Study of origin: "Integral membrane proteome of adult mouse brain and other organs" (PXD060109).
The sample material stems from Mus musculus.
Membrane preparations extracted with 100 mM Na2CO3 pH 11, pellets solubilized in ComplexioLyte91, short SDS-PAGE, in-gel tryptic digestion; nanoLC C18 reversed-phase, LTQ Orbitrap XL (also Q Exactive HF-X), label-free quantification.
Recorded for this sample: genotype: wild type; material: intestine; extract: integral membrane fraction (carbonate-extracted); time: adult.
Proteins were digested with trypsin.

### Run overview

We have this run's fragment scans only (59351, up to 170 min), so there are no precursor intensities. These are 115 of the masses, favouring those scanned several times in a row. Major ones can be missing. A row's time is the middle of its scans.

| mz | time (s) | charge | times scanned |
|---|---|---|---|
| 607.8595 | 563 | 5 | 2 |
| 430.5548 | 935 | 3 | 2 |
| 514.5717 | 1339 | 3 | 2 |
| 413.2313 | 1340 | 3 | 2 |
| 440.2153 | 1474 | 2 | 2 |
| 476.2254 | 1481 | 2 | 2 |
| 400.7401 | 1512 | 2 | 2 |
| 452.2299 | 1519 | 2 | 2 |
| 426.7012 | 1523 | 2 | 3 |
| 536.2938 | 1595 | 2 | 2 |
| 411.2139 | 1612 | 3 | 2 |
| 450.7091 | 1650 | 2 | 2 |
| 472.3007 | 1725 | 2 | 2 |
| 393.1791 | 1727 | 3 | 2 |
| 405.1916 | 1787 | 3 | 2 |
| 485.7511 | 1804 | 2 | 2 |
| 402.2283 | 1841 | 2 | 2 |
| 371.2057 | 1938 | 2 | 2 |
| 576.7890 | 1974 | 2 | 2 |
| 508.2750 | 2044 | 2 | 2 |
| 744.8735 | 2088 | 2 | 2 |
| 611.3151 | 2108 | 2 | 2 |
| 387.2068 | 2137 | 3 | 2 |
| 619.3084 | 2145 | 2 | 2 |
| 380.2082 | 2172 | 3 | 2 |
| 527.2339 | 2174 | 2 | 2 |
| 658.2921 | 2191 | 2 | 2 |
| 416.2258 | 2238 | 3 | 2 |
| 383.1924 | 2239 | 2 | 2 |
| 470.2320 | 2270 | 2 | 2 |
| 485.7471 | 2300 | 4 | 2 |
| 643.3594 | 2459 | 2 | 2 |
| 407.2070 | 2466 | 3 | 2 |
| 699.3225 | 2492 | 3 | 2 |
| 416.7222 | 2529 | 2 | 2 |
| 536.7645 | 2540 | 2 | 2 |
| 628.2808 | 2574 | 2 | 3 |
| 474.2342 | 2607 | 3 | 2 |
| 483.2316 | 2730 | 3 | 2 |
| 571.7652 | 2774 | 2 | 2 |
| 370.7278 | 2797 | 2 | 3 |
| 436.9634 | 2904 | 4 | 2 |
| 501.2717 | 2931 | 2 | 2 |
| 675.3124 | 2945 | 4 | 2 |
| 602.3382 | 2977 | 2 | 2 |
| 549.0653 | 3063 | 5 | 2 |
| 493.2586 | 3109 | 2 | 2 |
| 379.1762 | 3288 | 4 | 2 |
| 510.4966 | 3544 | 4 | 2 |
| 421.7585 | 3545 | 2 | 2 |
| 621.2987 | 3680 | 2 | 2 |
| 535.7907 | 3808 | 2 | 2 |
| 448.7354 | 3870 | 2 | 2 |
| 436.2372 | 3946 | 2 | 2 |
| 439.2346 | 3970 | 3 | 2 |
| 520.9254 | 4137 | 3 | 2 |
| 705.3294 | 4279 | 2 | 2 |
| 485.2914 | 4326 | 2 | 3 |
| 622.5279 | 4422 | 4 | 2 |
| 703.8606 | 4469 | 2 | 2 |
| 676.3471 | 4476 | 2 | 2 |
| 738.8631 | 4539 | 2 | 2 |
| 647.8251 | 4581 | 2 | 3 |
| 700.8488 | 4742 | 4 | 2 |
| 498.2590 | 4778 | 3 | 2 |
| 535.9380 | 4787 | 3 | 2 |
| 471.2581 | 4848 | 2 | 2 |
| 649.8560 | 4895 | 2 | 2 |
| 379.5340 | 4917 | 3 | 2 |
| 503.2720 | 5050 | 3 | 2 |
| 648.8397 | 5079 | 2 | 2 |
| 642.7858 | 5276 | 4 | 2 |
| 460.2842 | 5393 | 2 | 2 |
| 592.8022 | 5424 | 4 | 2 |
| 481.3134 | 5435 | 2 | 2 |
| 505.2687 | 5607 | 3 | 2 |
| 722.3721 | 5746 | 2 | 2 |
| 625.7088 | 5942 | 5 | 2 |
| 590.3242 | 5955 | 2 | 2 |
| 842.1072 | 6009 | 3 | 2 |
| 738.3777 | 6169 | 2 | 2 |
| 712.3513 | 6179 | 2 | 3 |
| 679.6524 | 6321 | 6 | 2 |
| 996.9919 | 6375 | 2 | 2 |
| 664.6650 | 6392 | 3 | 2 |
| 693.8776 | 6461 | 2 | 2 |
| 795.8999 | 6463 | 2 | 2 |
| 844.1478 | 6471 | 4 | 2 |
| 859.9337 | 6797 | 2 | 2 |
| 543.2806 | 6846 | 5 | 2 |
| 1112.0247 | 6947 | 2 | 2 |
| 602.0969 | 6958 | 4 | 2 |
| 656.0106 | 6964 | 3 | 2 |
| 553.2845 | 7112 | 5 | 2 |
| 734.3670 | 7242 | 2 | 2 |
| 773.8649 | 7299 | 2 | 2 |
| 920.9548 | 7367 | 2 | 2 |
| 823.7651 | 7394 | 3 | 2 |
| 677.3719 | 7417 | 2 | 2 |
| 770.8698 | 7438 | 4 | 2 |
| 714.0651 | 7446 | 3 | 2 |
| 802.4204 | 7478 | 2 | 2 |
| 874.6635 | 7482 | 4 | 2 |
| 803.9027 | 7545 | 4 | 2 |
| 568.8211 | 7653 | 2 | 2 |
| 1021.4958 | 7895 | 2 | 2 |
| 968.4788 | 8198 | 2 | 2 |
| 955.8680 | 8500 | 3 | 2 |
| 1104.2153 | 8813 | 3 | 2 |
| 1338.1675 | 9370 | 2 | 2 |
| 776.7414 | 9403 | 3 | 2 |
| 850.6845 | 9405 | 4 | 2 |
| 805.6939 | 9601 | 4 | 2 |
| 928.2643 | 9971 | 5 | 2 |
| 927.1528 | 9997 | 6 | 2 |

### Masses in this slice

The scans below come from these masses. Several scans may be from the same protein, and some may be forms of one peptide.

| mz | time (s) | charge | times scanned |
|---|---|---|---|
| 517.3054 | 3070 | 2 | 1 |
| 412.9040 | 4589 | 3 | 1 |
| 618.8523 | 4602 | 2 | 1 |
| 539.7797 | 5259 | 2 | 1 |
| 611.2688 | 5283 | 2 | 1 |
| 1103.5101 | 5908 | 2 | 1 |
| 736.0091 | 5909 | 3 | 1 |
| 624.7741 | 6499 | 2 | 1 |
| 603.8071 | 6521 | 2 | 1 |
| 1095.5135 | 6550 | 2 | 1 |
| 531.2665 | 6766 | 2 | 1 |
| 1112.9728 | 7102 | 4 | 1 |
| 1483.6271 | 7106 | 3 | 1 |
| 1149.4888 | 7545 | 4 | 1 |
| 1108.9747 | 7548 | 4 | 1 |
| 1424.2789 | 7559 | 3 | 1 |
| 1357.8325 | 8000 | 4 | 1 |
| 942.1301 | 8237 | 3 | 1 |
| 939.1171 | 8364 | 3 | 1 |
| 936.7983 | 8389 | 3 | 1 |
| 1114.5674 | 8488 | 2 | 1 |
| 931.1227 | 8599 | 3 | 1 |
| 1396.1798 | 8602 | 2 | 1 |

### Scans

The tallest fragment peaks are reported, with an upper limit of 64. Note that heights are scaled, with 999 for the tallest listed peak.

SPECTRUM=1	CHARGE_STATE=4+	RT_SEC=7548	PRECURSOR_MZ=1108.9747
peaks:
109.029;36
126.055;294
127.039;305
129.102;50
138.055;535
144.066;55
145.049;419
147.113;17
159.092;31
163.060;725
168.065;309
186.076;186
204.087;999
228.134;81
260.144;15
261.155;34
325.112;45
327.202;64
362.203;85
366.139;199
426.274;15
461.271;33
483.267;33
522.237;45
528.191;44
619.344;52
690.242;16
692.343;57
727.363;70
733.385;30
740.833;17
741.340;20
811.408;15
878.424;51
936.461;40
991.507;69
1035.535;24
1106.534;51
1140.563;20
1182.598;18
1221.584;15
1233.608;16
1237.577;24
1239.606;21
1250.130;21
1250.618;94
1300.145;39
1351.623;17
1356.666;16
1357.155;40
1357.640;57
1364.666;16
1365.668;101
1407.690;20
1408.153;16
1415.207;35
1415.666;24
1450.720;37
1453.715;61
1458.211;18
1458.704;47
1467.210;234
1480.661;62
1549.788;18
Leading candidate: unidentified

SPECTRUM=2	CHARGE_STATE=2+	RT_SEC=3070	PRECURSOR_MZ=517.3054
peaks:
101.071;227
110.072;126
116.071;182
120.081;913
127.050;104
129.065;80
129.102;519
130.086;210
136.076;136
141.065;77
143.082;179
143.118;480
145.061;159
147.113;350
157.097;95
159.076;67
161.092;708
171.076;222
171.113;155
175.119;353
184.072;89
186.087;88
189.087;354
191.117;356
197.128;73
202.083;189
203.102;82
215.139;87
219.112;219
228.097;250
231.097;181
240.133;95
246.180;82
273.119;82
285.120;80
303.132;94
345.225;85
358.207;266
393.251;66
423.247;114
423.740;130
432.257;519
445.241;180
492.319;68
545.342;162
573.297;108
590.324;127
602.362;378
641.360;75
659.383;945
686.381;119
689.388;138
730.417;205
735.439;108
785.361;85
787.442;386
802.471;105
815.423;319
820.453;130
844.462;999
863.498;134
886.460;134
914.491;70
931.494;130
Leading candidate: GIQKDVFVK (confidence 99%)
Source protein: Sucrase-isomaltase, intestinal (Sis, F8VQM5)
What each peak is: 101.071 = Q immonium, 120.081 = F immonium, 129.102 = y(1)-H2O, 130.086 = y(1)-NH3, 143.118 = a(2), 147.113 = y(1), 171.113 = b(2), 246.180 = y(2), 393.251 = y(3), 423.247 = y(7)-H2O++, 423.740 = y(7)-NH3++, 432.257 = y(7)++, 492.319 = y(4), 590.324 = y(5)-NH3, 641.360 = b(6), 735.439 = y(6), 863.498 = y(7)
Probable second peptide in the scan: TSGGAGGLGSLR, charge 2, m/z 516.78; its peaks: 175.119 = y(1), 189.087 = b(2), 303.132 = b(4), 545.342 = y(5), 602.362 = y(6), 659.383 = y(7), 730.417 = y(8), 787.442 = y(9), 844.462 = y(10), 931.494 = y(11)

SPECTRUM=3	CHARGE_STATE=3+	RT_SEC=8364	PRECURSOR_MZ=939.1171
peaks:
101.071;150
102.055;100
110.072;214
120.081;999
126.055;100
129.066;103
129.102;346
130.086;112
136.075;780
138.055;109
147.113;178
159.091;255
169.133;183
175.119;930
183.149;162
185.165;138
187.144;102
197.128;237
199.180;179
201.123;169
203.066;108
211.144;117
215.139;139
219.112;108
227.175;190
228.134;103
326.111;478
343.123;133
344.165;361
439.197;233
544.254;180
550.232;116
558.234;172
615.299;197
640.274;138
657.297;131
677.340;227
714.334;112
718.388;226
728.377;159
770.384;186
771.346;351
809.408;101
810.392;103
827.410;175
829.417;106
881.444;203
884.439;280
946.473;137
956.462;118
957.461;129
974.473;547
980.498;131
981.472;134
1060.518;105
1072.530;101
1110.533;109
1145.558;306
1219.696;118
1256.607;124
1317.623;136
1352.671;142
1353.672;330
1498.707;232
Leading candidate: QYHEVIGFPVM(+15.99)PPYWALGFQLC(+47.98)R (confidence 80%) or QYHEVIGFP(+15.99)VMPPYWALGFQLC(+47.98)R (confidence 10%)
Source protein: Sucrase-isomaltase, intestinal (Sis, F8VQM5)
What each peak is, assuming the first: 101.071 = a(1), 102.055 = E immonium, 110.072 = H immonium, 120.081 = F immonium, 136.075 = Y immonium, 159.091 = W immonium, 169.133 = int. PV-CO, 175.119 = y(1), 197.128 = int. PV, 326.111 = y(2), 344.165 = int. PVM(+15.99), 439.197 = y(3), 544.254 = int. PPYW, 550.232 = y(4)-NH3, 558.234 = b(4), 640.274 = b(5)-NH3, 657.297 = b(5), 714.334 = y(5), 728.377 = int. PPYWAL, 770.384 = b(6), 771.346 = y(6), 809.408 = b(7)-H2O, 810.392 = b(7)-NH3, 827.410 = b(7), 884.439 = y(7), 946.473 = a(8), 956.462 = b(8)-H2O, 957.461 = b(8)-NH3, 974.473 = b(8), 1317.623 = b(11), 1498.707 = y(12)

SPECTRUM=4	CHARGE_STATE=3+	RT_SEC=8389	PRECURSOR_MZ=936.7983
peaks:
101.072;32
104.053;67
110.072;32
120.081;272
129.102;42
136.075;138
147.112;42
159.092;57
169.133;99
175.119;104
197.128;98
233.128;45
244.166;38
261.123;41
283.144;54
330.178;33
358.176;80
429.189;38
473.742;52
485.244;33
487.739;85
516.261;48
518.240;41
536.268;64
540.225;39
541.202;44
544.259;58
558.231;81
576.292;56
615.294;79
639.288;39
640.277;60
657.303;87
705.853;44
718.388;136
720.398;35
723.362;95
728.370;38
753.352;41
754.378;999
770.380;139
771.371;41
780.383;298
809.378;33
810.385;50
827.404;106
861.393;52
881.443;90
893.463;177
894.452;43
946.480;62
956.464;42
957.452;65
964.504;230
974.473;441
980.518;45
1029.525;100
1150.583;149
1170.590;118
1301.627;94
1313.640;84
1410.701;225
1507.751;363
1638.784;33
Leading candidate: QYHEVIGFPVMPPYWALGFQLC(+57.02)R (confidence 99%)
Source protein: Sucrase-isomaltase, intestinal (Sis, F8VQM5)
What each peak is: 101.072 = a(1), 104.053 = M immonium, 110.072 = H immonium, 120.081 = F immonium, 136.075 = Y immonium, 159.092 = W immonium, 169.133 = int. PV-CO, 175.119 = y(1), 197.128 = int. PV, 233.128 = int. PY-CO, 261.123 = int. PY, 358.176 = int. PPY, 429.189 = b(3), 487.739 = b(8)++, 518.240 = int. PYWA, 536.268 = b(9)++, 540.225 = b(4)-H2O, 541.202 = b(4)-NH3, 544.259 = int. PPYW, 558.231 = b(4), 576.292 = y(4), 615.294 = int. PPYWA, 639.288 = b(5)-H2O, 640.277 = b(5)-NH3, 657.303 = b(5), 705.853 = y(11)++, 723.362 = y(5), 753.352 = b(6)-NH3, 754.378 = y(12)++, 770.380 = b(6), 780.383 = y(6), 810.385 = b(7)-NH3, 827.404 = b(7), 893.463 = y(7), 946.480 = a(8), 956.464 = b(8)-H2O, 957.452 = b(8)-NH3, 964.504 = y(8), 974.473 = b(8), 1150.583 = y(9), 1170.590 = b(10), 1301.627 = b(11), 1313.640 = y(10), 1410.701 = y(11), 1507.751 = y(12), 1638.784 = y(13)

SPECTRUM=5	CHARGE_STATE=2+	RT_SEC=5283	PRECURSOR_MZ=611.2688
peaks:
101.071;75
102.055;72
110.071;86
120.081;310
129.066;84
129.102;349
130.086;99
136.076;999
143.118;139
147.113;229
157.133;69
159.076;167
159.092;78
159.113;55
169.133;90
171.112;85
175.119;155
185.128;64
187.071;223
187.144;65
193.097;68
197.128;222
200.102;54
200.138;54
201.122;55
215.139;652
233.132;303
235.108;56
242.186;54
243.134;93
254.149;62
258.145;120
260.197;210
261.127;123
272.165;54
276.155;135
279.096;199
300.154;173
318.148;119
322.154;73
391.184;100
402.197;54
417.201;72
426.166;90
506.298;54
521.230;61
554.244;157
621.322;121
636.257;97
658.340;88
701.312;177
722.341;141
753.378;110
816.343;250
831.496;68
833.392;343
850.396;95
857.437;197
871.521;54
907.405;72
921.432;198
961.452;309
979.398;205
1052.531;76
Leading candidate: EIYDFYN(+0.98)EK (confidence 99%)
Source protein: Sucrase-isomaltase, intestinal (Sis, F8VQM5)
What each peak is: 102.055 = a(1), 120.081 = F immonium, 129.102 = y(1)-H2O, 130.086 = y(1)-NH3, 136.076 = Y immonium, 147.113 = y(1), 215.139 = a(2), 243.134 = b(2), 258.145 = y(2)-H2O, 276.155 = y(2), 391.184 = y(3), 426.166 = int. YDF, 521.230 = b(4), 554.244 = y(4), 701.312 = y(5), 816.343 = y(6), 979.398 = y(7)

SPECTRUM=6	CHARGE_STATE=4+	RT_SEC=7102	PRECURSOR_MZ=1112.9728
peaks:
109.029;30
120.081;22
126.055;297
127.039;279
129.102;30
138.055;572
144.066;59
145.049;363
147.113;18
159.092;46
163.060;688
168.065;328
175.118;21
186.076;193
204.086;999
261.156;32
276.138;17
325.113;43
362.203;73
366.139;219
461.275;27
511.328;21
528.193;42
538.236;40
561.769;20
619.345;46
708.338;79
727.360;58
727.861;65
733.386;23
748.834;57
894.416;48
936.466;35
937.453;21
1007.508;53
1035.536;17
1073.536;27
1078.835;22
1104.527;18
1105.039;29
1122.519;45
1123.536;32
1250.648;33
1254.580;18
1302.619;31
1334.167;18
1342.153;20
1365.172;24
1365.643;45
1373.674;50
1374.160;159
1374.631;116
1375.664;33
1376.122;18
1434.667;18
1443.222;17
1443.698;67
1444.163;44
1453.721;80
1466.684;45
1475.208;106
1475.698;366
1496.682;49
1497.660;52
Leading candidate: no peptide assigned

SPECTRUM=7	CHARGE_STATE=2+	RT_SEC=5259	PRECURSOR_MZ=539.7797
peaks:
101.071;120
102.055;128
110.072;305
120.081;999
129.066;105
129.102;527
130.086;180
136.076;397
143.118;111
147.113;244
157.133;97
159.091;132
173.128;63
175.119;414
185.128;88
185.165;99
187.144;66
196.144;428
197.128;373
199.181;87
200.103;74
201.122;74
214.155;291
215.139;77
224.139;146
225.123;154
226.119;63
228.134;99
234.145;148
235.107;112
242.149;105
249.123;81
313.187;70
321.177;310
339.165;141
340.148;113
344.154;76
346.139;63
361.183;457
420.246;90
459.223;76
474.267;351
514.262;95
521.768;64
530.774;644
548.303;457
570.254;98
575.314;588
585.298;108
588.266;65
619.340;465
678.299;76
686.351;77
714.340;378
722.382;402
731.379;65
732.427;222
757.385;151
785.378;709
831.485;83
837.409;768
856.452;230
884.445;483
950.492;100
Leading candidate: QLDFTIGER (confidence 99%)
Source protein: Sucrase-isomaltase, intestinal (Sis, F8VQM5)
What each peak is: 101.071 = a(1), 102.055 = E immonium, 120.081 = F immonium, 175.119 = y(1), 187.144 = int. TI-CO, 197.128 = int. TI-H2O, 214.155 = a(2), 215.139 = int. TI, 224.139 = b(2)-H2O, 225.123 = b(2)-NH3, 242.149 = b(2), 249.123 = int. FT, 339.165 = b(3)-H2O, 340.148 = b(3)-NH3, 344.154 = y(3)-NH3, 361.183 = y(3), 474.267 = y(4), 530.774 = prec-H2O++, 575.314 = y(5), 588.266 = b(5)-NH3, 722.382 = y(6), 757.385 = b(7)-H2O, 837.409 = y(7), 950.492 = y(8)

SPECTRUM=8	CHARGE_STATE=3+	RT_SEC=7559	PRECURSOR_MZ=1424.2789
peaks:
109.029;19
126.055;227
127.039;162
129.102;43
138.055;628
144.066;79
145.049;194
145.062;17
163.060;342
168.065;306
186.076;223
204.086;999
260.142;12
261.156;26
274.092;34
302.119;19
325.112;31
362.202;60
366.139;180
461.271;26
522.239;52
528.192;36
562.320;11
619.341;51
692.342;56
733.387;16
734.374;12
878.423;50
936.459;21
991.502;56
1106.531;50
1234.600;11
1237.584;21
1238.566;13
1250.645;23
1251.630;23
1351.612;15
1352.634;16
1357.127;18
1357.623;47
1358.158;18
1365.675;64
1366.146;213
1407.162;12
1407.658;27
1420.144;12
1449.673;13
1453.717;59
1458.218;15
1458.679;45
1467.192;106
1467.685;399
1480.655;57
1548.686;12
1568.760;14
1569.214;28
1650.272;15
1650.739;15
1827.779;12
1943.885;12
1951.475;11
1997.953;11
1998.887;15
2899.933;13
Leading candidate: MKFDGLWIDMNEPSSFVN(+1540.53)GTVTNK (confidence 90%)
Source protein: Sucrase-isomaltase, intestinal (Sis, F8VQM5)
What each peak is: 129.102 = y(1)-H2O, 138.055 = oxonium HexNAc fragment, 144.066 = oxonium HexNAc fragment, 168.065 = oxonium HexNAc-2H2O, 186.076 = oxonium HexNAc-H2O, 204.086 = oxonium HexNAc, 260.142 = b(2), 261.156 = y(2), 362.202 = y(3), 366.139 = oxonium HexHexNAc, 461.271 = y(4), 522.239 = b(4), 528.192 = oxonium Hex2HexNAc, 562.320 = y(5), 619.341 = y(6), 692.342 = b(6), 733.387 = y(7), 878.423 = b(7), 991.502 = b(8), 1106.531 = b(9), 1237.584 = b(10), 1250.645 = y(12), 1351.612 = b(11), 1365.675 = Y0++, 1467.192 = Y1++, 1480.655 = b(12), 1997.953 = b(17)

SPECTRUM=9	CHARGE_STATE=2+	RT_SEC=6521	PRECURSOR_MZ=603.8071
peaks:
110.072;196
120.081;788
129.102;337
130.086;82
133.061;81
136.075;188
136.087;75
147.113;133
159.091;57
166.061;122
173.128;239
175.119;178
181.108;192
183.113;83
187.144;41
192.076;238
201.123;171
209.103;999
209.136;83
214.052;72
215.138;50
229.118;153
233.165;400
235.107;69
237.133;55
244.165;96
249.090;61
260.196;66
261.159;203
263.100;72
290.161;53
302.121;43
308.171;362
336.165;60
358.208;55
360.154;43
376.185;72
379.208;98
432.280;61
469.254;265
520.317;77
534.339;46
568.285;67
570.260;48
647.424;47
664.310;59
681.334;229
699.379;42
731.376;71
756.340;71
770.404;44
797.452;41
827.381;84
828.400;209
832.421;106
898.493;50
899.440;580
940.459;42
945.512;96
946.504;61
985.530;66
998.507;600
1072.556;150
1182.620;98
Leading candidate: AHVAFPDFFR (confidence 99%)
Source protein: Sucrase-isomaltase, intestinal (Sis, F8VQM5)
What each peak is: 110.072 = H immonium, 120.081 = F immonium, 175.119 = y(1), 181.108 = a(2), 209.103 = b(2), 235.107 = int. DF-CO, 237.133 = int. HV, 263.100 = int. DF, 290.161 = b(3)-H2O, 308.171 = b(3), 360.154 = int. FPD, 379.208 = b(4), 469.254 = y(3), 568.285 = y(9)++, 664.310 = y(5)-NH3, 681.334 = y(5), 828.400 = y(6), 899.440 = y(7), 998.507 = y(8)
Probable second peptide in the scan: LDFLTM(+15.99)SSTDLHTALK, charge 3, m/z 603.64; its peaks: 147.113 = y(1), 229.118 = b(2), 260.196 = y(2), 376.185 = b(3), 432.280 = y(4), 797.452 = y(7), 898.493 = y(8), 985.530 = y(9), 1072.556 = y(10)

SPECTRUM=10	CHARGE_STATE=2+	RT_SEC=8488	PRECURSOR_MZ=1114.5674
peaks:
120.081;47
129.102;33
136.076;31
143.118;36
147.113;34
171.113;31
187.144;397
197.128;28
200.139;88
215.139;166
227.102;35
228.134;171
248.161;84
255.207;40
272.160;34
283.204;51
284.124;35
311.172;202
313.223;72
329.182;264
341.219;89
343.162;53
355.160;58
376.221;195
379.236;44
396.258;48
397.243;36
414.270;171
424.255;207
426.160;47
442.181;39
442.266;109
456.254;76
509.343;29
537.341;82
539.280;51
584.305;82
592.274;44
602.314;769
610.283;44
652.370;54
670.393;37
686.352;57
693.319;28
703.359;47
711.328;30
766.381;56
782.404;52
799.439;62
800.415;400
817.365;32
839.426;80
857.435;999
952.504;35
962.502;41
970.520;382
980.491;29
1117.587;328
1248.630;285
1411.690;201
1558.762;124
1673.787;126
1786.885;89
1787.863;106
Leading candidate: TIGGILDFYMFLGPTPEGATK (confidence 99%)
Source protein: Sucrase-isomaltase, intestinal (Sis, F8VQM5)
What each peak is: 120.081 = F immonium, 129.102 = y(1)-H2O, 136.076 = Y immonium, 143.118 = int. IG-CO, 147.113 = y(1), 171.113 = int. IG, 187.144 = a(2), 197.128 = b(2)-H2O, 215.139 = b(2), 227.102 = int. PE, 228.134 = int. IGG, 248.161 = y(2), 272.160 = b(3), 284.124 = int. PEG, 311.172 = b(4)-H2O, 329.182 = b(4), 341.219 = int. IGGI, 355.160 = int. PEGA, 376.221 = y(4), 414.270 = a(5), 424.255 = b(5)-H2O, 442.181 = int. FYM, 442.266 = b(5), 537.341 = b(6)-H2O, 584.305 = y(6)-H2O, 602.314 = y(6), 652.370 = b(7)-H2O, 703.359 = y(7), 782.404 = y(8)-H2O, 799.439 = b(8)-H2O, 800.415 = y(8), 839.426 = y(9)-H2O, 857.435 = y(9), 952.504 = y(10)-H2O, 962.502 = b(9)-H2O, 970.520 = y(10), 1117.587 = y(11), 1248.630 = y(12), 1411.690 = y(13), 1558.762 = y(14), 1673.787 = y(15), 1786.885 = y(16)

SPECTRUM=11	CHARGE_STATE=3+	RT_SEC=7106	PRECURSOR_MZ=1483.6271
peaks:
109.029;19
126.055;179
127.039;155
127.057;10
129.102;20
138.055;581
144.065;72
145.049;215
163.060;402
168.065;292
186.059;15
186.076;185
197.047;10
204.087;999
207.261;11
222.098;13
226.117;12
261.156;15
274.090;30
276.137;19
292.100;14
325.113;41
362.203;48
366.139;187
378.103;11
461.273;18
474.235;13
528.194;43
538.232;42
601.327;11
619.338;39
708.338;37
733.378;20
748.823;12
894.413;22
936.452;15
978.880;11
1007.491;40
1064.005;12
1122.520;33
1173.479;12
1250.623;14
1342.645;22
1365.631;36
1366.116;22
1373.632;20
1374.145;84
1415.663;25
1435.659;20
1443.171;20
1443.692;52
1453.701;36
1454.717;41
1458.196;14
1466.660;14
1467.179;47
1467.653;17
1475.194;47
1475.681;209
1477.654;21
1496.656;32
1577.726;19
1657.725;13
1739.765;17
Leading candidate: M(+15.99)KFDGLWIDMNEPSSFVNGTVTNK with an N-glycan of about 1703 Da, composition not settled (confidence 90%)
Source protein: Sucrase-isomaltase, intestinal (Sis, F8VQM5)
What each peak is: 129.102 = y(1)-H2O, 138.055 = oxonium HexNAc fragment, 144.065 = oxonium HexNAc fragment, 168.065 = oxonium HexNAc-2H2O, 186.076 = oxonium HexNAc-H2O, 204.087 = oxonium HexNAc, 261.156 = y(2), 276.137 = b(2), 362.203 = y(3), 366.139 = oxonium HexHexNAc, 461.273 = y(4), 474.235 = b(4)-CH4SO, 528.194 = oxonium Hex2HexNAc, 538.232 = b(4), 601.327 = y(6)-H2O, 619.338 = y(6), 708.338 = b(6), 733.378 = y(7), 748.823 = b(12)++, 894.413 = b(7), 1007.491 = b(8), 1122.520 = b(9), 1250.623 = y(12), 1373.632 = Y0++, 1475.194 = Y1++, 1496.656 = b(12), 1657.725 = Y3++, 1739.765 = y(16)

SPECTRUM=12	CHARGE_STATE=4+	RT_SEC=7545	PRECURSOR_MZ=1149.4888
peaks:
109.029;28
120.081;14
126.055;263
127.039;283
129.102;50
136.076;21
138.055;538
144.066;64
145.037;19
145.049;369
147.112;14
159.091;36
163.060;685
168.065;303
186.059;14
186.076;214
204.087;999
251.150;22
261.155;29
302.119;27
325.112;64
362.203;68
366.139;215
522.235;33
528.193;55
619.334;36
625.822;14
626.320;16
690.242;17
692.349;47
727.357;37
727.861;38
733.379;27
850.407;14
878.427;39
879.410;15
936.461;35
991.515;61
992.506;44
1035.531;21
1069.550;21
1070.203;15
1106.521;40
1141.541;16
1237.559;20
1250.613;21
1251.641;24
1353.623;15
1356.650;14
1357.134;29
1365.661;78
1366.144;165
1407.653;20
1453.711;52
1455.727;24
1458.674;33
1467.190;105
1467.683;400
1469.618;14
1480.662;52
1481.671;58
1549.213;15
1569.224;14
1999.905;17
Leading candidate: MKFDGLWIDMNEPSSFVN(+1864.63)GTVTNK (confidence 90%)
Source protein: Sucrase-isomaltase, intestinal (Sis, F8VQM5)
What each peak is: 120.081 = F immonium, 129.102 = y(1)-H2O, 138.055 = oxonium HexNAc fragment, 144.066 = oxonium HexNAc fragment, 147.112 = y(1), 159.091 = W immonium, 168.065 = oxonium HexNAc-2H2O, 186.076 = oxonium HexNAc-H2O, 204.087 = oxonium HexNAc, 261.155 = y(2), 362.203 = y(3), 366.139 = oxonium HexHexNAc, 522.235 = b(4), 528.193 = oxonium Hex2HexNAc, 619.334 = y(6), 625.822 = y(12)++, 626.320 = y(12)++ isotope, 692.349 = b(6), 733.379 = y(7), 878.427 = b(7), 991.515 = b(8), 1106.521 = b(9), 1237.559 = b(10), 1250.613 = y(12), 1365.661 = Y0++, 1467.190 = Y1++, 1480.662 = b(12), 1481.671 = b(12) isotope

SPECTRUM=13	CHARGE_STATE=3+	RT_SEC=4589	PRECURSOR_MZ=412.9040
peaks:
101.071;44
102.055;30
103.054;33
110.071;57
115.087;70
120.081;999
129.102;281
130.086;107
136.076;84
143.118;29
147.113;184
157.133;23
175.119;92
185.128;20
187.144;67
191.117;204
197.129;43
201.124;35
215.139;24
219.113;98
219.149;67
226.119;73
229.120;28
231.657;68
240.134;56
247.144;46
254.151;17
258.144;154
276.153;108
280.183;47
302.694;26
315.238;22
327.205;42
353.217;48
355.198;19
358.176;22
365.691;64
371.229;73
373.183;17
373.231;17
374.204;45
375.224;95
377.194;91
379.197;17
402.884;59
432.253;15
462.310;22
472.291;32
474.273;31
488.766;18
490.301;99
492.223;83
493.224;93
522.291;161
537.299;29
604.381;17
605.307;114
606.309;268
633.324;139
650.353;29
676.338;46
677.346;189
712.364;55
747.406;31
Leading candidate: FKTLPQFVEK (confidence 99%)
Source protein: Sucrase-isomaltase, intestinal (Sis, F8VQM5)
What each peak is: 101.071 = Q immonium, 102.055 = E immonium, 120.081 = F immonium, 129.102 = y(1)-H2O, 130.086 = y(1)-NH3, 147.113 = y(1), 187.144 = int. TL-CO, 197.129 = int. TL-H2O, 201.124 = int. VE-CO, 215.139 = int. TL, 219.149 = int. FV-CO, 226.119 = int. PQ, 229.120 = int. VE, 247.144 = int. FV, 258.144 = y(2)-H2O, 276.153 = y(2), 365.691 = y(6)-NH3++, 373.183 = int. PQF, 374.204 = y(6)++, 375.224 = y(3), 462.310 = a(4), 472.291 = b(4)-H2O, 490.301 = b(4), 522.291 = y(4), 633.324 = y(5)-NH3, 650.353 = y(5), 747.406 = y(6)

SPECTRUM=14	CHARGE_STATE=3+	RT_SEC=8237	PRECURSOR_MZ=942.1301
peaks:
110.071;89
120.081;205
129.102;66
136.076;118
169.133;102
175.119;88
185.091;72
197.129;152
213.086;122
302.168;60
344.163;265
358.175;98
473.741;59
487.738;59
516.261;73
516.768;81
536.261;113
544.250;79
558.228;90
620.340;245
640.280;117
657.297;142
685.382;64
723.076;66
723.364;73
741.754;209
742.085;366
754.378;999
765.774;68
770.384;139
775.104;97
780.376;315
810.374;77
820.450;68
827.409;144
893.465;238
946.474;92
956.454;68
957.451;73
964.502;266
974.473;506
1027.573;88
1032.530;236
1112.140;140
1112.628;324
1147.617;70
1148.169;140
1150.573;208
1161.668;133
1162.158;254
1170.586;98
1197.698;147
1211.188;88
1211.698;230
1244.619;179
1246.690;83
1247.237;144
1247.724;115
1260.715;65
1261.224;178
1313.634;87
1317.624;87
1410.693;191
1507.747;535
Relative to scan 4, this peptide measures about 16.00 Da heavier. Recurring here: that scan's y(6), y(7), y(8), y(9), y(10), y(11), y(12) and y(12)++. Moved by the same mass: scan 4's b(11) to 1317.624.
Leading candidate: QYHEVIGFPVM(+15.99)PPYWALGFQLC(+57.02)R (confidence 99%)
Source protein: Sucrase-isomaltase, intestinal (Sis, F8VQM5)
What each peak is: 110.071 = H immonium, 120.081 = F immonium, 136.076 = Y immonium, 169.133 = int. PV-CO, 175.119 = y(1), 197.129 = int. PV, 344.163 = int. PVM(+15.99), 358.175 = int. PPY, 487.738 = b(8)++, 536.261 = b(9)++, 544.250 = int. PPYW, 558.228 = b(4), 640.280 = b(5)-NH3, 657.297 = b(5), 723.364 = y(5), 754.378 = y(12)++, 770.384 = b(6), 780.376 = y(6), 810.374 = b(7)-NH3, 827.409 = b(7), 893.465 = y(7), 946.474 = a(8), 956.454 = b(8)-H2O, 957.451 = b(8)-NH3, 964.502 = y(8), 974.473 = b(8), 1150.573 = y(9), 1170.586 = b(10), 1313.634 = y(10), 1317.624 = b(11), 1410.693 = y(11), 1507.747 = y(12)
Probable second peptide in the scan: SRPVLQVFVHGESLRSFLIGVVVPDPDSLPSFAAK, charge 4, m/z 941.77; its peaks: 620.340 = y(6), 820.450 = y(8), 1032.530 = y(10), 1244.619 = y(12)

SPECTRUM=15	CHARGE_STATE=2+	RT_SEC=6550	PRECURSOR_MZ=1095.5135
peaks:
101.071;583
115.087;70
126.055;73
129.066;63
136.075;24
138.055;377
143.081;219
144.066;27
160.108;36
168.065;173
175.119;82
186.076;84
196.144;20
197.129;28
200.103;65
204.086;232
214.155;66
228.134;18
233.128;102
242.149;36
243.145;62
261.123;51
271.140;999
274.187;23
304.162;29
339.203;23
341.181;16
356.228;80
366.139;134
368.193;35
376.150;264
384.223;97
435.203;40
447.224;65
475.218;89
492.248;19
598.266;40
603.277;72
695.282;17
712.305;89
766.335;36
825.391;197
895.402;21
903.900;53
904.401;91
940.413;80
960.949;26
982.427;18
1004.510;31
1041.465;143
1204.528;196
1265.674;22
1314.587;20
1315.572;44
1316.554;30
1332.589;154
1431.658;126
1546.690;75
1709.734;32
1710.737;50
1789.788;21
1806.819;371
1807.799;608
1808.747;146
Leading candidate: AAQIPYDVQYTDINYMER (confidence 99%)
Source protein: Sucrase-isomaltase, intestinal (Sis, F8VQM5)
What each peak is: 101.071 = Q immonium, 115.087 = a(2), 136.075 = Y immonium, 143.081 = b(2), 175.119 = y(1), 200.103 = int. AQ, 214.155 = int. QI-CO, 228.134 = int. VQ, 233.128 = int. PY-CO, 242.149 = int. QI, 243.145 = a(3), 261.123 = int. PY, 271.140 = b(3), 304.162 = y(2), 339.203 = int. QIP, 356.228 = a(4), 376.150 = int. PYD, 384.223 = b(4), 435.203 = y(3), 475.218 = int. PYDV, 492.248 = int. VQYT, 598.266 = y(4), 603.277 = int. PYDVQ, 695.282 = y(5)-NH3, 712.305 = y(5), 766.335 = int. PYDVQY, 825.391 = y(6), 903.900 = y(14)++, 904.401 = y(14)++ isotope, 940.413 = y(7), 1041.465 = y(8), 1204.528 = y(9), 1314.587 = y(10)-H2O, 1315.572 = y(10)-NH3, 1332.589 = y(10), 1431.658 = y(11), 1546.690 = y(12), 1709.734 = y(13), 1710.737 = y(13) isotope, 1789.788 = y(14)-NH3

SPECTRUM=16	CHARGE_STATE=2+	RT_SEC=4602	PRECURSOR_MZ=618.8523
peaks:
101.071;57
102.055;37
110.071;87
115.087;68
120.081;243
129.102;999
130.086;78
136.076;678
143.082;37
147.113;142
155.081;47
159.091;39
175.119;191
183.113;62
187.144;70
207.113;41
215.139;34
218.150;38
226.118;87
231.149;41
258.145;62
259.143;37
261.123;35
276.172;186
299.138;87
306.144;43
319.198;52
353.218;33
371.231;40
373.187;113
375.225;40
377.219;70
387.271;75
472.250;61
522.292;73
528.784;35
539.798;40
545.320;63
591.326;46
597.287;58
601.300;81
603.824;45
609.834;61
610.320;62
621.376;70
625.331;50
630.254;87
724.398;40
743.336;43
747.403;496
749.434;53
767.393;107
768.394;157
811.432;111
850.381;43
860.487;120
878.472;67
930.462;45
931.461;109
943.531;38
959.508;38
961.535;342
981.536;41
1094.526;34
The same neutral mass as scan 13, in a different charge state and at about the same time. Recurring here: scan 13's y(1), y(3), y(4) and y(6).
Leading candidate: FKTLPQFVEK (confidence 99%)
Source protein: Sucrase-isomaltase, intestinal (Sis, F8VQM5)
What each peak is: 101.071 = Q immonium, 102.055 = E immonium, 120.081 = F immonium, 129.102 = y(1)-H2O, 130.086 = y(1)-NH3, 147.113 = y(1), 258.145 = y(2)-H2O, 259.143 = b(2)-NH3, 276.172 = b(2), 373.187 = int. PQF, 375.225 = y(3), 377.219 = b(3), 522.292 = y(4), 545.320 = y(9)++, 601.300 = int. PQFVE, 747.403 = y(6), 860.487 = y(7), 943.531 = b(8)-H2O

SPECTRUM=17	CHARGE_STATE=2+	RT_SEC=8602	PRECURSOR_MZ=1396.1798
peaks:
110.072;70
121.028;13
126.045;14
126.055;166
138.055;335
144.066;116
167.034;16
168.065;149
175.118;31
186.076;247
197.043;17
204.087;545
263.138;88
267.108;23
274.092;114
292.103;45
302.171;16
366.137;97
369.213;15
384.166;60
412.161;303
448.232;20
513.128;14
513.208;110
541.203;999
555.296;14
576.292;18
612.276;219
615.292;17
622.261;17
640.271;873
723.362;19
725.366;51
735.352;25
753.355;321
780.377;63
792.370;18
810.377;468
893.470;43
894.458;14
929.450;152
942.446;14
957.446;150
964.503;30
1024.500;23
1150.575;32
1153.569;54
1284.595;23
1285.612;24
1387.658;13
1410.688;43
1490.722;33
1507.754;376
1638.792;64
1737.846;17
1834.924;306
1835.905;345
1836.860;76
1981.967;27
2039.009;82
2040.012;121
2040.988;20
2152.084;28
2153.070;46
Compared with scan 4, the neutral mass is about 17.03 Da lighter. The peaks in common include that scan's y(5), y(6), y(7), y(8), y(9), y(11), y(12) and y(13). Shifted by that mass: scan 4's b(3) to 412.161, b(4) to 541.203, b(5) to 640.271, b(6) to 753.355, b(7) to 810.377.
Leading candidate: (-17.03)-QYHEVIGFPVMPPYWALGFQLC(+57.02)R (confidence 99%)
Source protein: Sucrase-isomaltase, intestinal (Sis, F8VQM5)
What each peak is: 110.072 = H immonium, 175.118 = y(1), 267.108 = int. HE, 384.166 = a(3), 412.161 = b(3), 448.232 = y(3), 513.208 = a(4), 541.203 = b(4), 576.292 = y(4), 612.276 = a(5), 615.292 = int. PPYWA, 622.261 = b(5)-H2O, 640.271 = b(5), 723.362 = y(5), 725.366 = a(6), 735.352 = b(6)-H2O, 753.355 = b(6), 780.377 = y(6), 792.370 = b(7)-H2O, 810.377 = b(7), 893.470 = y(7), 929.450 = a(8), 957.446 = b(8), 964.503 = y(8), 1150.575 = y(9), 1153.569 = b(10), 1284.595 = b(11), 1387.658 = prec-NH3++, 1410.688 = y(11), 1490.722 = y(12)-NH3, 1507.754 = y(12), 1638.792 = y(13), 1737.846 = y(14), 1834.924 = y(15), 1981.967 = y(16), 2039.009 = y(17), 2040.012 = y(17) isotope, 2152.084 = y(18), 2153.070 = y(18) isotope

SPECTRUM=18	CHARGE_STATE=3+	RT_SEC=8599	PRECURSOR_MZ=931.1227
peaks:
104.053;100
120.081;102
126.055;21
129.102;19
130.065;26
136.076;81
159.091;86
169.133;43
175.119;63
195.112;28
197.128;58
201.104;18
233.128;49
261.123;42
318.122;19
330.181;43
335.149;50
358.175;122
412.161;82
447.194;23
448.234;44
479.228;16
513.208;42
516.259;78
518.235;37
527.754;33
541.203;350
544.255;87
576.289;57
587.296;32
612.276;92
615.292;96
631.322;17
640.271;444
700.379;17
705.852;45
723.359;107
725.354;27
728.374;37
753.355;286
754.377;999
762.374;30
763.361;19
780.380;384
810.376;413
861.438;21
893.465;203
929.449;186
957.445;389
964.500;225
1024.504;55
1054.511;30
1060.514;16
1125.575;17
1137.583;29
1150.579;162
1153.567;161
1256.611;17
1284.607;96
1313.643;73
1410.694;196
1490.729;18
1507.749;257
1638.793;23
The same neutral mass as scan 17, at another charge and at about the same time. Recurring here: scan 17's y(5), y(6), y(7), y(8), y(9), y(11), y(12) and y(13).
Leading candidate: (-17.03)-QYHEVIGFPVMPPYWALGFQLC(+57.02)R (confidence 99%)
Source protein: Sucrase-isomaltase, intestinal (Sis, F8VQM5)
What each peak is: 104.053 = M immonium, 120.081 = F immonium, 136.076 = Y immonium, 159.091 = W immonium, 169.133 = int. PV-CO, 175.119 = y(1), 195.112 = int. PP, 197.128 = int. PV, 233.128 = int. PY-CO, 261.123 = int. PY, 318.122 = y(2)-NH3, 335.149 = y(2), 358.175 = int. PPY, 412.161 = b(3), 448.234 = y(3), 479.228 = b(8)++, 513.208 = a(4), 527.754 = b(9)++, 541.203 = b(4), 544.255 = int. PPYW, 576.289 = y(4), 612.276 = a(5), 615.292 = int. PPYWA, 631.322 = int. PYWAL, 640.271 = b(5), 705.852 = y(11)++, 723.359 = y(5), 728.374 = int. PPYWAL, 753.355 = b(6), 754.377 = y(12)++, 763.361 = y(6)-NH3, 780.380 = y(6), 810.376 = b(7), 893.465 = y(7), 929.449 = a(8), 957.445 = b(8), 964.500 = y(8), 1125.575 = a(10), 1150.579 = y(9), 1153.567 = b(10), 1256.611 = a(11), 1284.607 = b(11), 1313.643 = y(10), 1410.694 = y(11), 1490.729 = y(12)-NH3, 1507.749 = y(12), 1638.793 = y(13)

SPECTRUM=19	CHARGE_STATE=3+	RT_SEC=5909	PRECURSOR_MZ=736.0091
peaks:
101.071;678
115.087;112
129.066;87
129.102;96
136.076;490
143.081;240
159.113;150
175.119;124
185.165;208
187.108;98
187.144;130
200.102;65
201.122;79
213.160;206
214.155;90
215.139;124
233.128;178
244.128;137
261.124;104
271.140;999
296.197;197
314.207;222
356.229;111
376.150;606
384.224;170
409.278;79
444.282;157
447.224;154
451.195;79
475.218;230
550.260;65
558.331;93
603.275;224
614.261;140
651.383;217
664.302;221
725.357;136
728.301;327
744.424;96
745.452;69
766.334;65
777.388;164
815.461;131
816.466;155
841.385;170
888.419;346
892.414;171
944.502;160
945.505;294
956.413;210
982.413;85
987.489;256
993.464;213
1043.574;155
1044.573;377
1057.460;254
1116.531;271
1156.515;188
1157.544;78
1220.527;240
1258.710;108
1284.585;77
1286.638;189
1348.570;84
Compared with scan 15, this peptide measures about 15.99 Da heavier. Recurring here: that scan's b(2), b(3), b(4) and y(1). Shifted by that mass: that scan's y(3) to 451.195, y(4) to 614.261, y(5) to 728.301, y(6) to 841.385, y(7) to 956.413.
Leading candidate: AAQIPYDVQYTDINYM(+15.99)ER (confidence 99%)
Source protein: Sucrase-isomaltase, intestinal (Sis, F8VQM5)
What each peak is: 101.071 = Q immonium, 115.087 = a(2), 136.076 = Y immonium, 143.081 = b(2), 175.119 = y(1), 271.140 = b(3), 356.229 = a(4), 376.150 = int. PYD, 384.224 = b(4), 451.195 = y(3), 475.218 = int. PYDV, 550.260 = y(4)-CH4SO, 603.275 = int. PYDVQ, 614.261 = y(4), 664.302 = y(5)-CH4SO, 728.301 = y(5), 766.334 = int. PYDVQY, 777.388 = y(6)-CH4SO, 841.385 = y(6), 892.414 = y(7)-CH4SO, 956.413 = y(7), 993.464 = y(8)-CH4SO, 1057.460 = y(8), 1220.527 = y(9), 1284.585 = y(10)-CH4SO, 1348.570 = y(10)
Probable second peptide in the scan: VLTIVEASVNPISK, charge 2, m/z 735.43; its peaks: 213.160 = b(2), 314.207 = b(3), 444.282 = y(4), 744.424 = y(7), 815.461 = y(8), 944.502 = y(9), 1043.574 = y(10)

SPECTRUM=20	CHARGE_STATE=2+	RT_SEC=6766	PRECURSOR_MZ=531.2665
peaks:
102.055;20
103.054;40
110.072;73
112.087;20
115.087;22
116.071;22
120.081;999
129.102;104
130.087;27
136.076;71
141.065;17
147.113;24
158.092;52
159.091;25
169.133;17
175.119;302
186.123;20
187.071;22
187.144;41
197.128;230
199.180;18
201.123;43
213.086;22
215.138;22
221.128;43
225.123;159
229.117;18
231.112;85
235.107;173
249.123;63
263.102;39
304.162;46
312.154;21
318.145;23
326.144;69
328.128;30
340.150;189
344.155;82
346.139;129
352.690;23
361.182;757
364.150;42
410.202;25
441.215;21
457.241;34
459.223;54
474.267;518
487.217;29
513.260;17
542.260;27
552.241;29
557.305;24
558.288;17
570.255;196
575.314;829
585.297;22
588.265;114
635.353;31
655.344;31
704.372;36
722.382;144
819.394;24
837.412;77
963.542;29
Relative to scan 7, this peptide measures about 17.03 Da lighter. The peaks in common include that scan's y(1), y(3), y(4), y(5), y(6) and y(7). Moved by the same mass: that scan's b(2) to 225.123.
Leading candidate: (-17.03)-QLDFTIGER (confidence 99%)
Source protein: Sucrase-isomaltase, intestinal (Sis, F8VQM5)
What each peak is: 102.055 = E immonium, 112.087 = R-NH3 immonium, 120.081 = F immonium, 158.092 = y(1)-NH3, 175.119 = y(1), 187.071 = int. GE, 187.144 = int. TI-CO, 197.128 = a(2), 201.123 = int. LD-CO, 215.138 = int. TI, 221.128 = int. FT-CO, 225.123 = b(2), 229.117 = int. LD, 231.112 = int. FT-H2O, 235.107 = int. DF-CO, 249.123 = int. FT, 263.102 = int. DF, 304.162 = y(2), 312.154 = a(3), 340.150 = b(3), 344.155 = y(3)-NH3, 346.139 = int. DFT-H2O, 352.690 = y(6)-H2O++, 361.182 = y(3), 364.150 = int. DFT, 410.202 = y(7)-H2O++, 457.241 = y(4)-NH3, 459.223 = a(4), 474.267 = y(4), 487.217 = b(4), 557.305 = y(5)-H2O, 558.288 = y(5)-NH3, 570.255 = b(5)-H2O, 575.314 = y(5), 588.265 = b(5), 704.372 = y(6)-H2O, 722.382 = y(6), 819.394 = y(7)-H2O, 837.412 = y(7)

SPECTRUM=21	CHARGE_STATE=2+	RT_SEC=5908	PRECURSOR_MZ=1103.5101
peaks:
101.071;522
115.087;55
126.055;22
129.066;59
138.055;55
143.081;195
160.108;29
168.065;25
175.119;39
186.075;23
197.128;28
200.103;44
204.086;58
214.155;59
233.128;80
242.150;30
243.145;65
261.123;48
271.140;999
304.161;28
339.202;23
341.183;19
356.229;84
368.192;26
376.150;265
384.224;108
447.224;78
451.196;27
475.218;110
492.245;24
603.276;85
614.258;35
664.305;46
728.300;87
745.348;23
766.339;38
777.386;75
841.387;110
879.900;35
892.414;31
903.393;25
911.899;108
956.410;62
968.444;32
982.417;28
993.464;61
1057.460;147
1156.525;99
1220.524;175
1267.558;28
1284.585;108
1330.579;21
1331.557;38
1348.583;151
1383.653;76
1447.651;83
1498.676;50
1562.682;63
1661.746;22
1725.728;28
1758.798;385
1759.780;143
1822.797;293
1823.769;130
The same neutral mass as scan 19, in a different charge state and at about the same time. Shared peaks include scan 19's y(3), y(4), y(5), y(6), y(7), y(8), y(9) and y(10).
Leading candidate: AAQIPYDVQYTDINYM(+15.99)ER (confidence 99%)
Source protein: Sucrase-isomaltase, intestinal (Sis, F8VQM5)
What each peak is: 101.071 = Q immonium, 115.087 = a(2), 143.081 = b(2), 175.119 = y(1), 200.103 = int. AQ, 214.155 = int. QI-CO, 233.128 = int. PY-CO, 242.150 = int. QI, 243.145 = a(3), 261.123 = int. PY, 271.140 = b(3), 304.161 = y(2), 339.202 = int. QIP, 356.229 = a(4), 376.150 = int. PYD, 384.224 = b(4), 451.196 = y(3), 475.218 = int. PYDV, 492.245 = int. VQYT, 603.276 = int. PYDVQ, 614.258 = y(4), 664.305 = y(5)-CH4SO, 728.300 = y(5), 766.339 = int. PYDVQY, 777.386 = y(6)-CH4SO, 841.387 = y(6), 879.900 = y(14)-CH4SO++, 892.414 = y(7)-CH4SO, 903.393 = y(14)-NH3++, 911.899 = y(14)++, 956.410 = y(7), 968.444 = y(15)++, 993.464 = y(8)-CH4SO, 1057.460 = y(8), 1156.525 = y(9)-CH4SO, 1220.524 = y(9), 1284.585 = y(10)-CH4SO, 1330.579 = y(10)-H2O, 1331.557 = y(10)-NH3, 1348.583 = y(10), 1383.653 = y(11)-CH4SO, 1447.651 = y(11), 1498.676 = y(12)-CH4SO, 1562.682 = y(12), 1661.746 = y(13)-CH4SO, 1725.728 = y(13), 1758.798 = y(14)-CH4SO, 1822.797 = y(14)

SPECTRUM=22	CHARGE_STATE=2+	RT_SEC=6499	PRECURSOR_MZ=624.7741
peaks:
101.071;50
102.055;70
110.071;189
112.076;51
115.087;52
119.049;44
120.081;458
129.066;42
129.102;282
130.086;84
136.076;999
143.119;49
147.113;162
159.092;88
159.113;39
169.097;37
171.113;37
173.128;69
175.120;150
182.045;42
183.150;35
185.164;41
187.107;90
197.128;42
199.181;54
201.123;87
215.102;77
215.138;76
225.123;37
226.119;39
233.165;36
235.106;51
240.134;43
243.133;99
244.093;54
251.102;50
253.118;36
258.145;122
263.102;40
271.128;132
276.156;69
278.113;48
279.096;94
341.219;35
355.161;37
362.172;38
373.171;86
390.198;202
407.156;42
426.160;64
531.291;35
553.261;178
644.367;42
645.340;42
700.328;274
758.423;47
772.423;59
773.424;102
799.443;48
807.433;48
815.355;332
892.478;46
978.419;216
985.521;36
Leading candidate: (+27.99)-EIYDFYNEK (confidence 85%)
Source protein: Sucrase-isomaltase, intestinal (Sis, F8VQM5)
What each peak is: 102.055 = E immonium, 120.081 = F immonium, 129.102 = y(1)-H2O, 130.086 = y(1)-NH3, 136.076 = Y immonium, 147.113 = y(1), 235.106 = int. DF-CO, 243.133 = a(2), 244.093 = int. NE, 251.102 = int. YD-CO, 253.118 = b(2)-H2O, 258.145 = y(2)-H2O, 263.102 = int. DF, 271.128 = b(2), 276.156 = y(2), 278.113 = int. YN, 279.096 = int. YD, 373.171 = y(3)-NH3, 390.198 = y(3), 407.156 = int. YNE, 553.261 = y(4), 700.328 = y(5), 815.355 = y(6), 978.419 = y(7)

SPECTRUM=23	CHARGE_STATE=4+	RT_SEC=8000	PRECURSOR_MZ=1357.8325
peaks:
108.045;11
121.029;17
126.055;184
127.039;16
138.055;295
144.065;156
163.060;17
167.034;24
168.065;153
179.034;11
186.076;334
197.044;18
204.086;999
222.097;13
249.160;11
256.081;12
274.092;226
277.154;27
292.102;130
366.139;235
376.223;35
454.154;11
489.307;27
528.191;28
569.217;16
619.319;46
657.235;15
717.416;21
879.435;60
Leading candidate: no peptide assigned

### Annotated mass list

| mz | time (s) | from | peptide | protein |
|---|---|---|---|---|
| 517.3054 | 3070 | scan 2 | GIQKDVFVK | Sis |
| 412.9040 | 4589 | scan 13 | FKTLPQFVEK | Sis |
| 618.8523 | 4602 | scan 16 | FKTLPQFVEK | Sis |
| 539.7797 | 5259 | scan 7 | QLDFTIGER | Sis |
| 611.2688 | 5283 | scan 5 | EIYDFYN(+0.98)EK | Sis |
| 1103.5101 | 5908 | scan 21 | AAQIPYDVQYTDINYM(+15.99)ER | Sis |
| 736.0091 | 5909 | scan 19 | AAQIPYDVQYTDINYM(+15.99)ER | Sis |
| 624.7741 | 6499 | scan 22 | (+27.99)-EIYDFYNEK | Sis |
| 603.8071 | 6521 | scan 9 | AHVAFPDFFR | Sis |
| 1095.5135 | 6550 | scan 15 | AAQIPYDVQYTDINYMER | Sis |
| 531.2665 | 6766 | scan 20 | (-17.03)-QLDFTIGER | Sis |
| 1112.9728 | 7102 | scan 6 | unassigned | - |
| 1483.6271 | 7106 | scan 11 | M(+15.99)KFDGLWIDMNEPSSFVNGTVTNK carrying about 1703 Da of N-glycan of unsettled composition | Sis |
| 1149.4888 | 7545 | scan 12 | MKFDGLWIDMNEPSSFVN(+1864.63)GTVTNK | Sis |
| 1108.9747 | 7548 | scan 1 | unassigned | - |
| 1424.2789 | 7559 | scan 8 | MKFDGLWIDMNEPSSFVN(+1540.53)GTVTNK | Sis |
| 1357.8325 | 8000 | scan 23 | unassigned | - |
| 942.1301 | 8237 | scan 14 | QYHEVIGFPVM(+15.99)PPYWALGFQLC(+57.02)R | Sis |
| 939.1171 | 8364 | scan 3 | QYHEVIGFPVM(+15.99)PPYWALGFQLC(+47.98)R (site uncertain) | Sis |
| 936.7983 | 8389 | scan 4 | QYHEVIGFPVMPPYWALGFQLC(+57.02)R | Sis |
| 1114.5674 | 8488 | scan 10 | TIGGILDFYMFLGPTPEGATK | Sis |
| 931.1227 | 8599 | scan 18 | (-17.03)-QYHEVIGFPVMPPYWALGFQLC(+57.02)R | Sis |
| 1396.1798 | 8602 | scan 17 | (-17.03)-QYHEVIGFPVMPPYWALGFQLC(+57.02)R | Sis |

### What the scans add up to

- Scans 2, 3, 4, 5, 7, 8, 9, 10, 11, 12, 13, 14, 15, 16, 17, 18, 19, 20, 21 and 22: 9 peptides of Sucrase-isomaltase, intestinal (Sis, F8VQM5). These scans cover residues 1178-1221, 1239-1275, 1305-1313, 1349-1358 and 1368-1400 of its 1818 residues.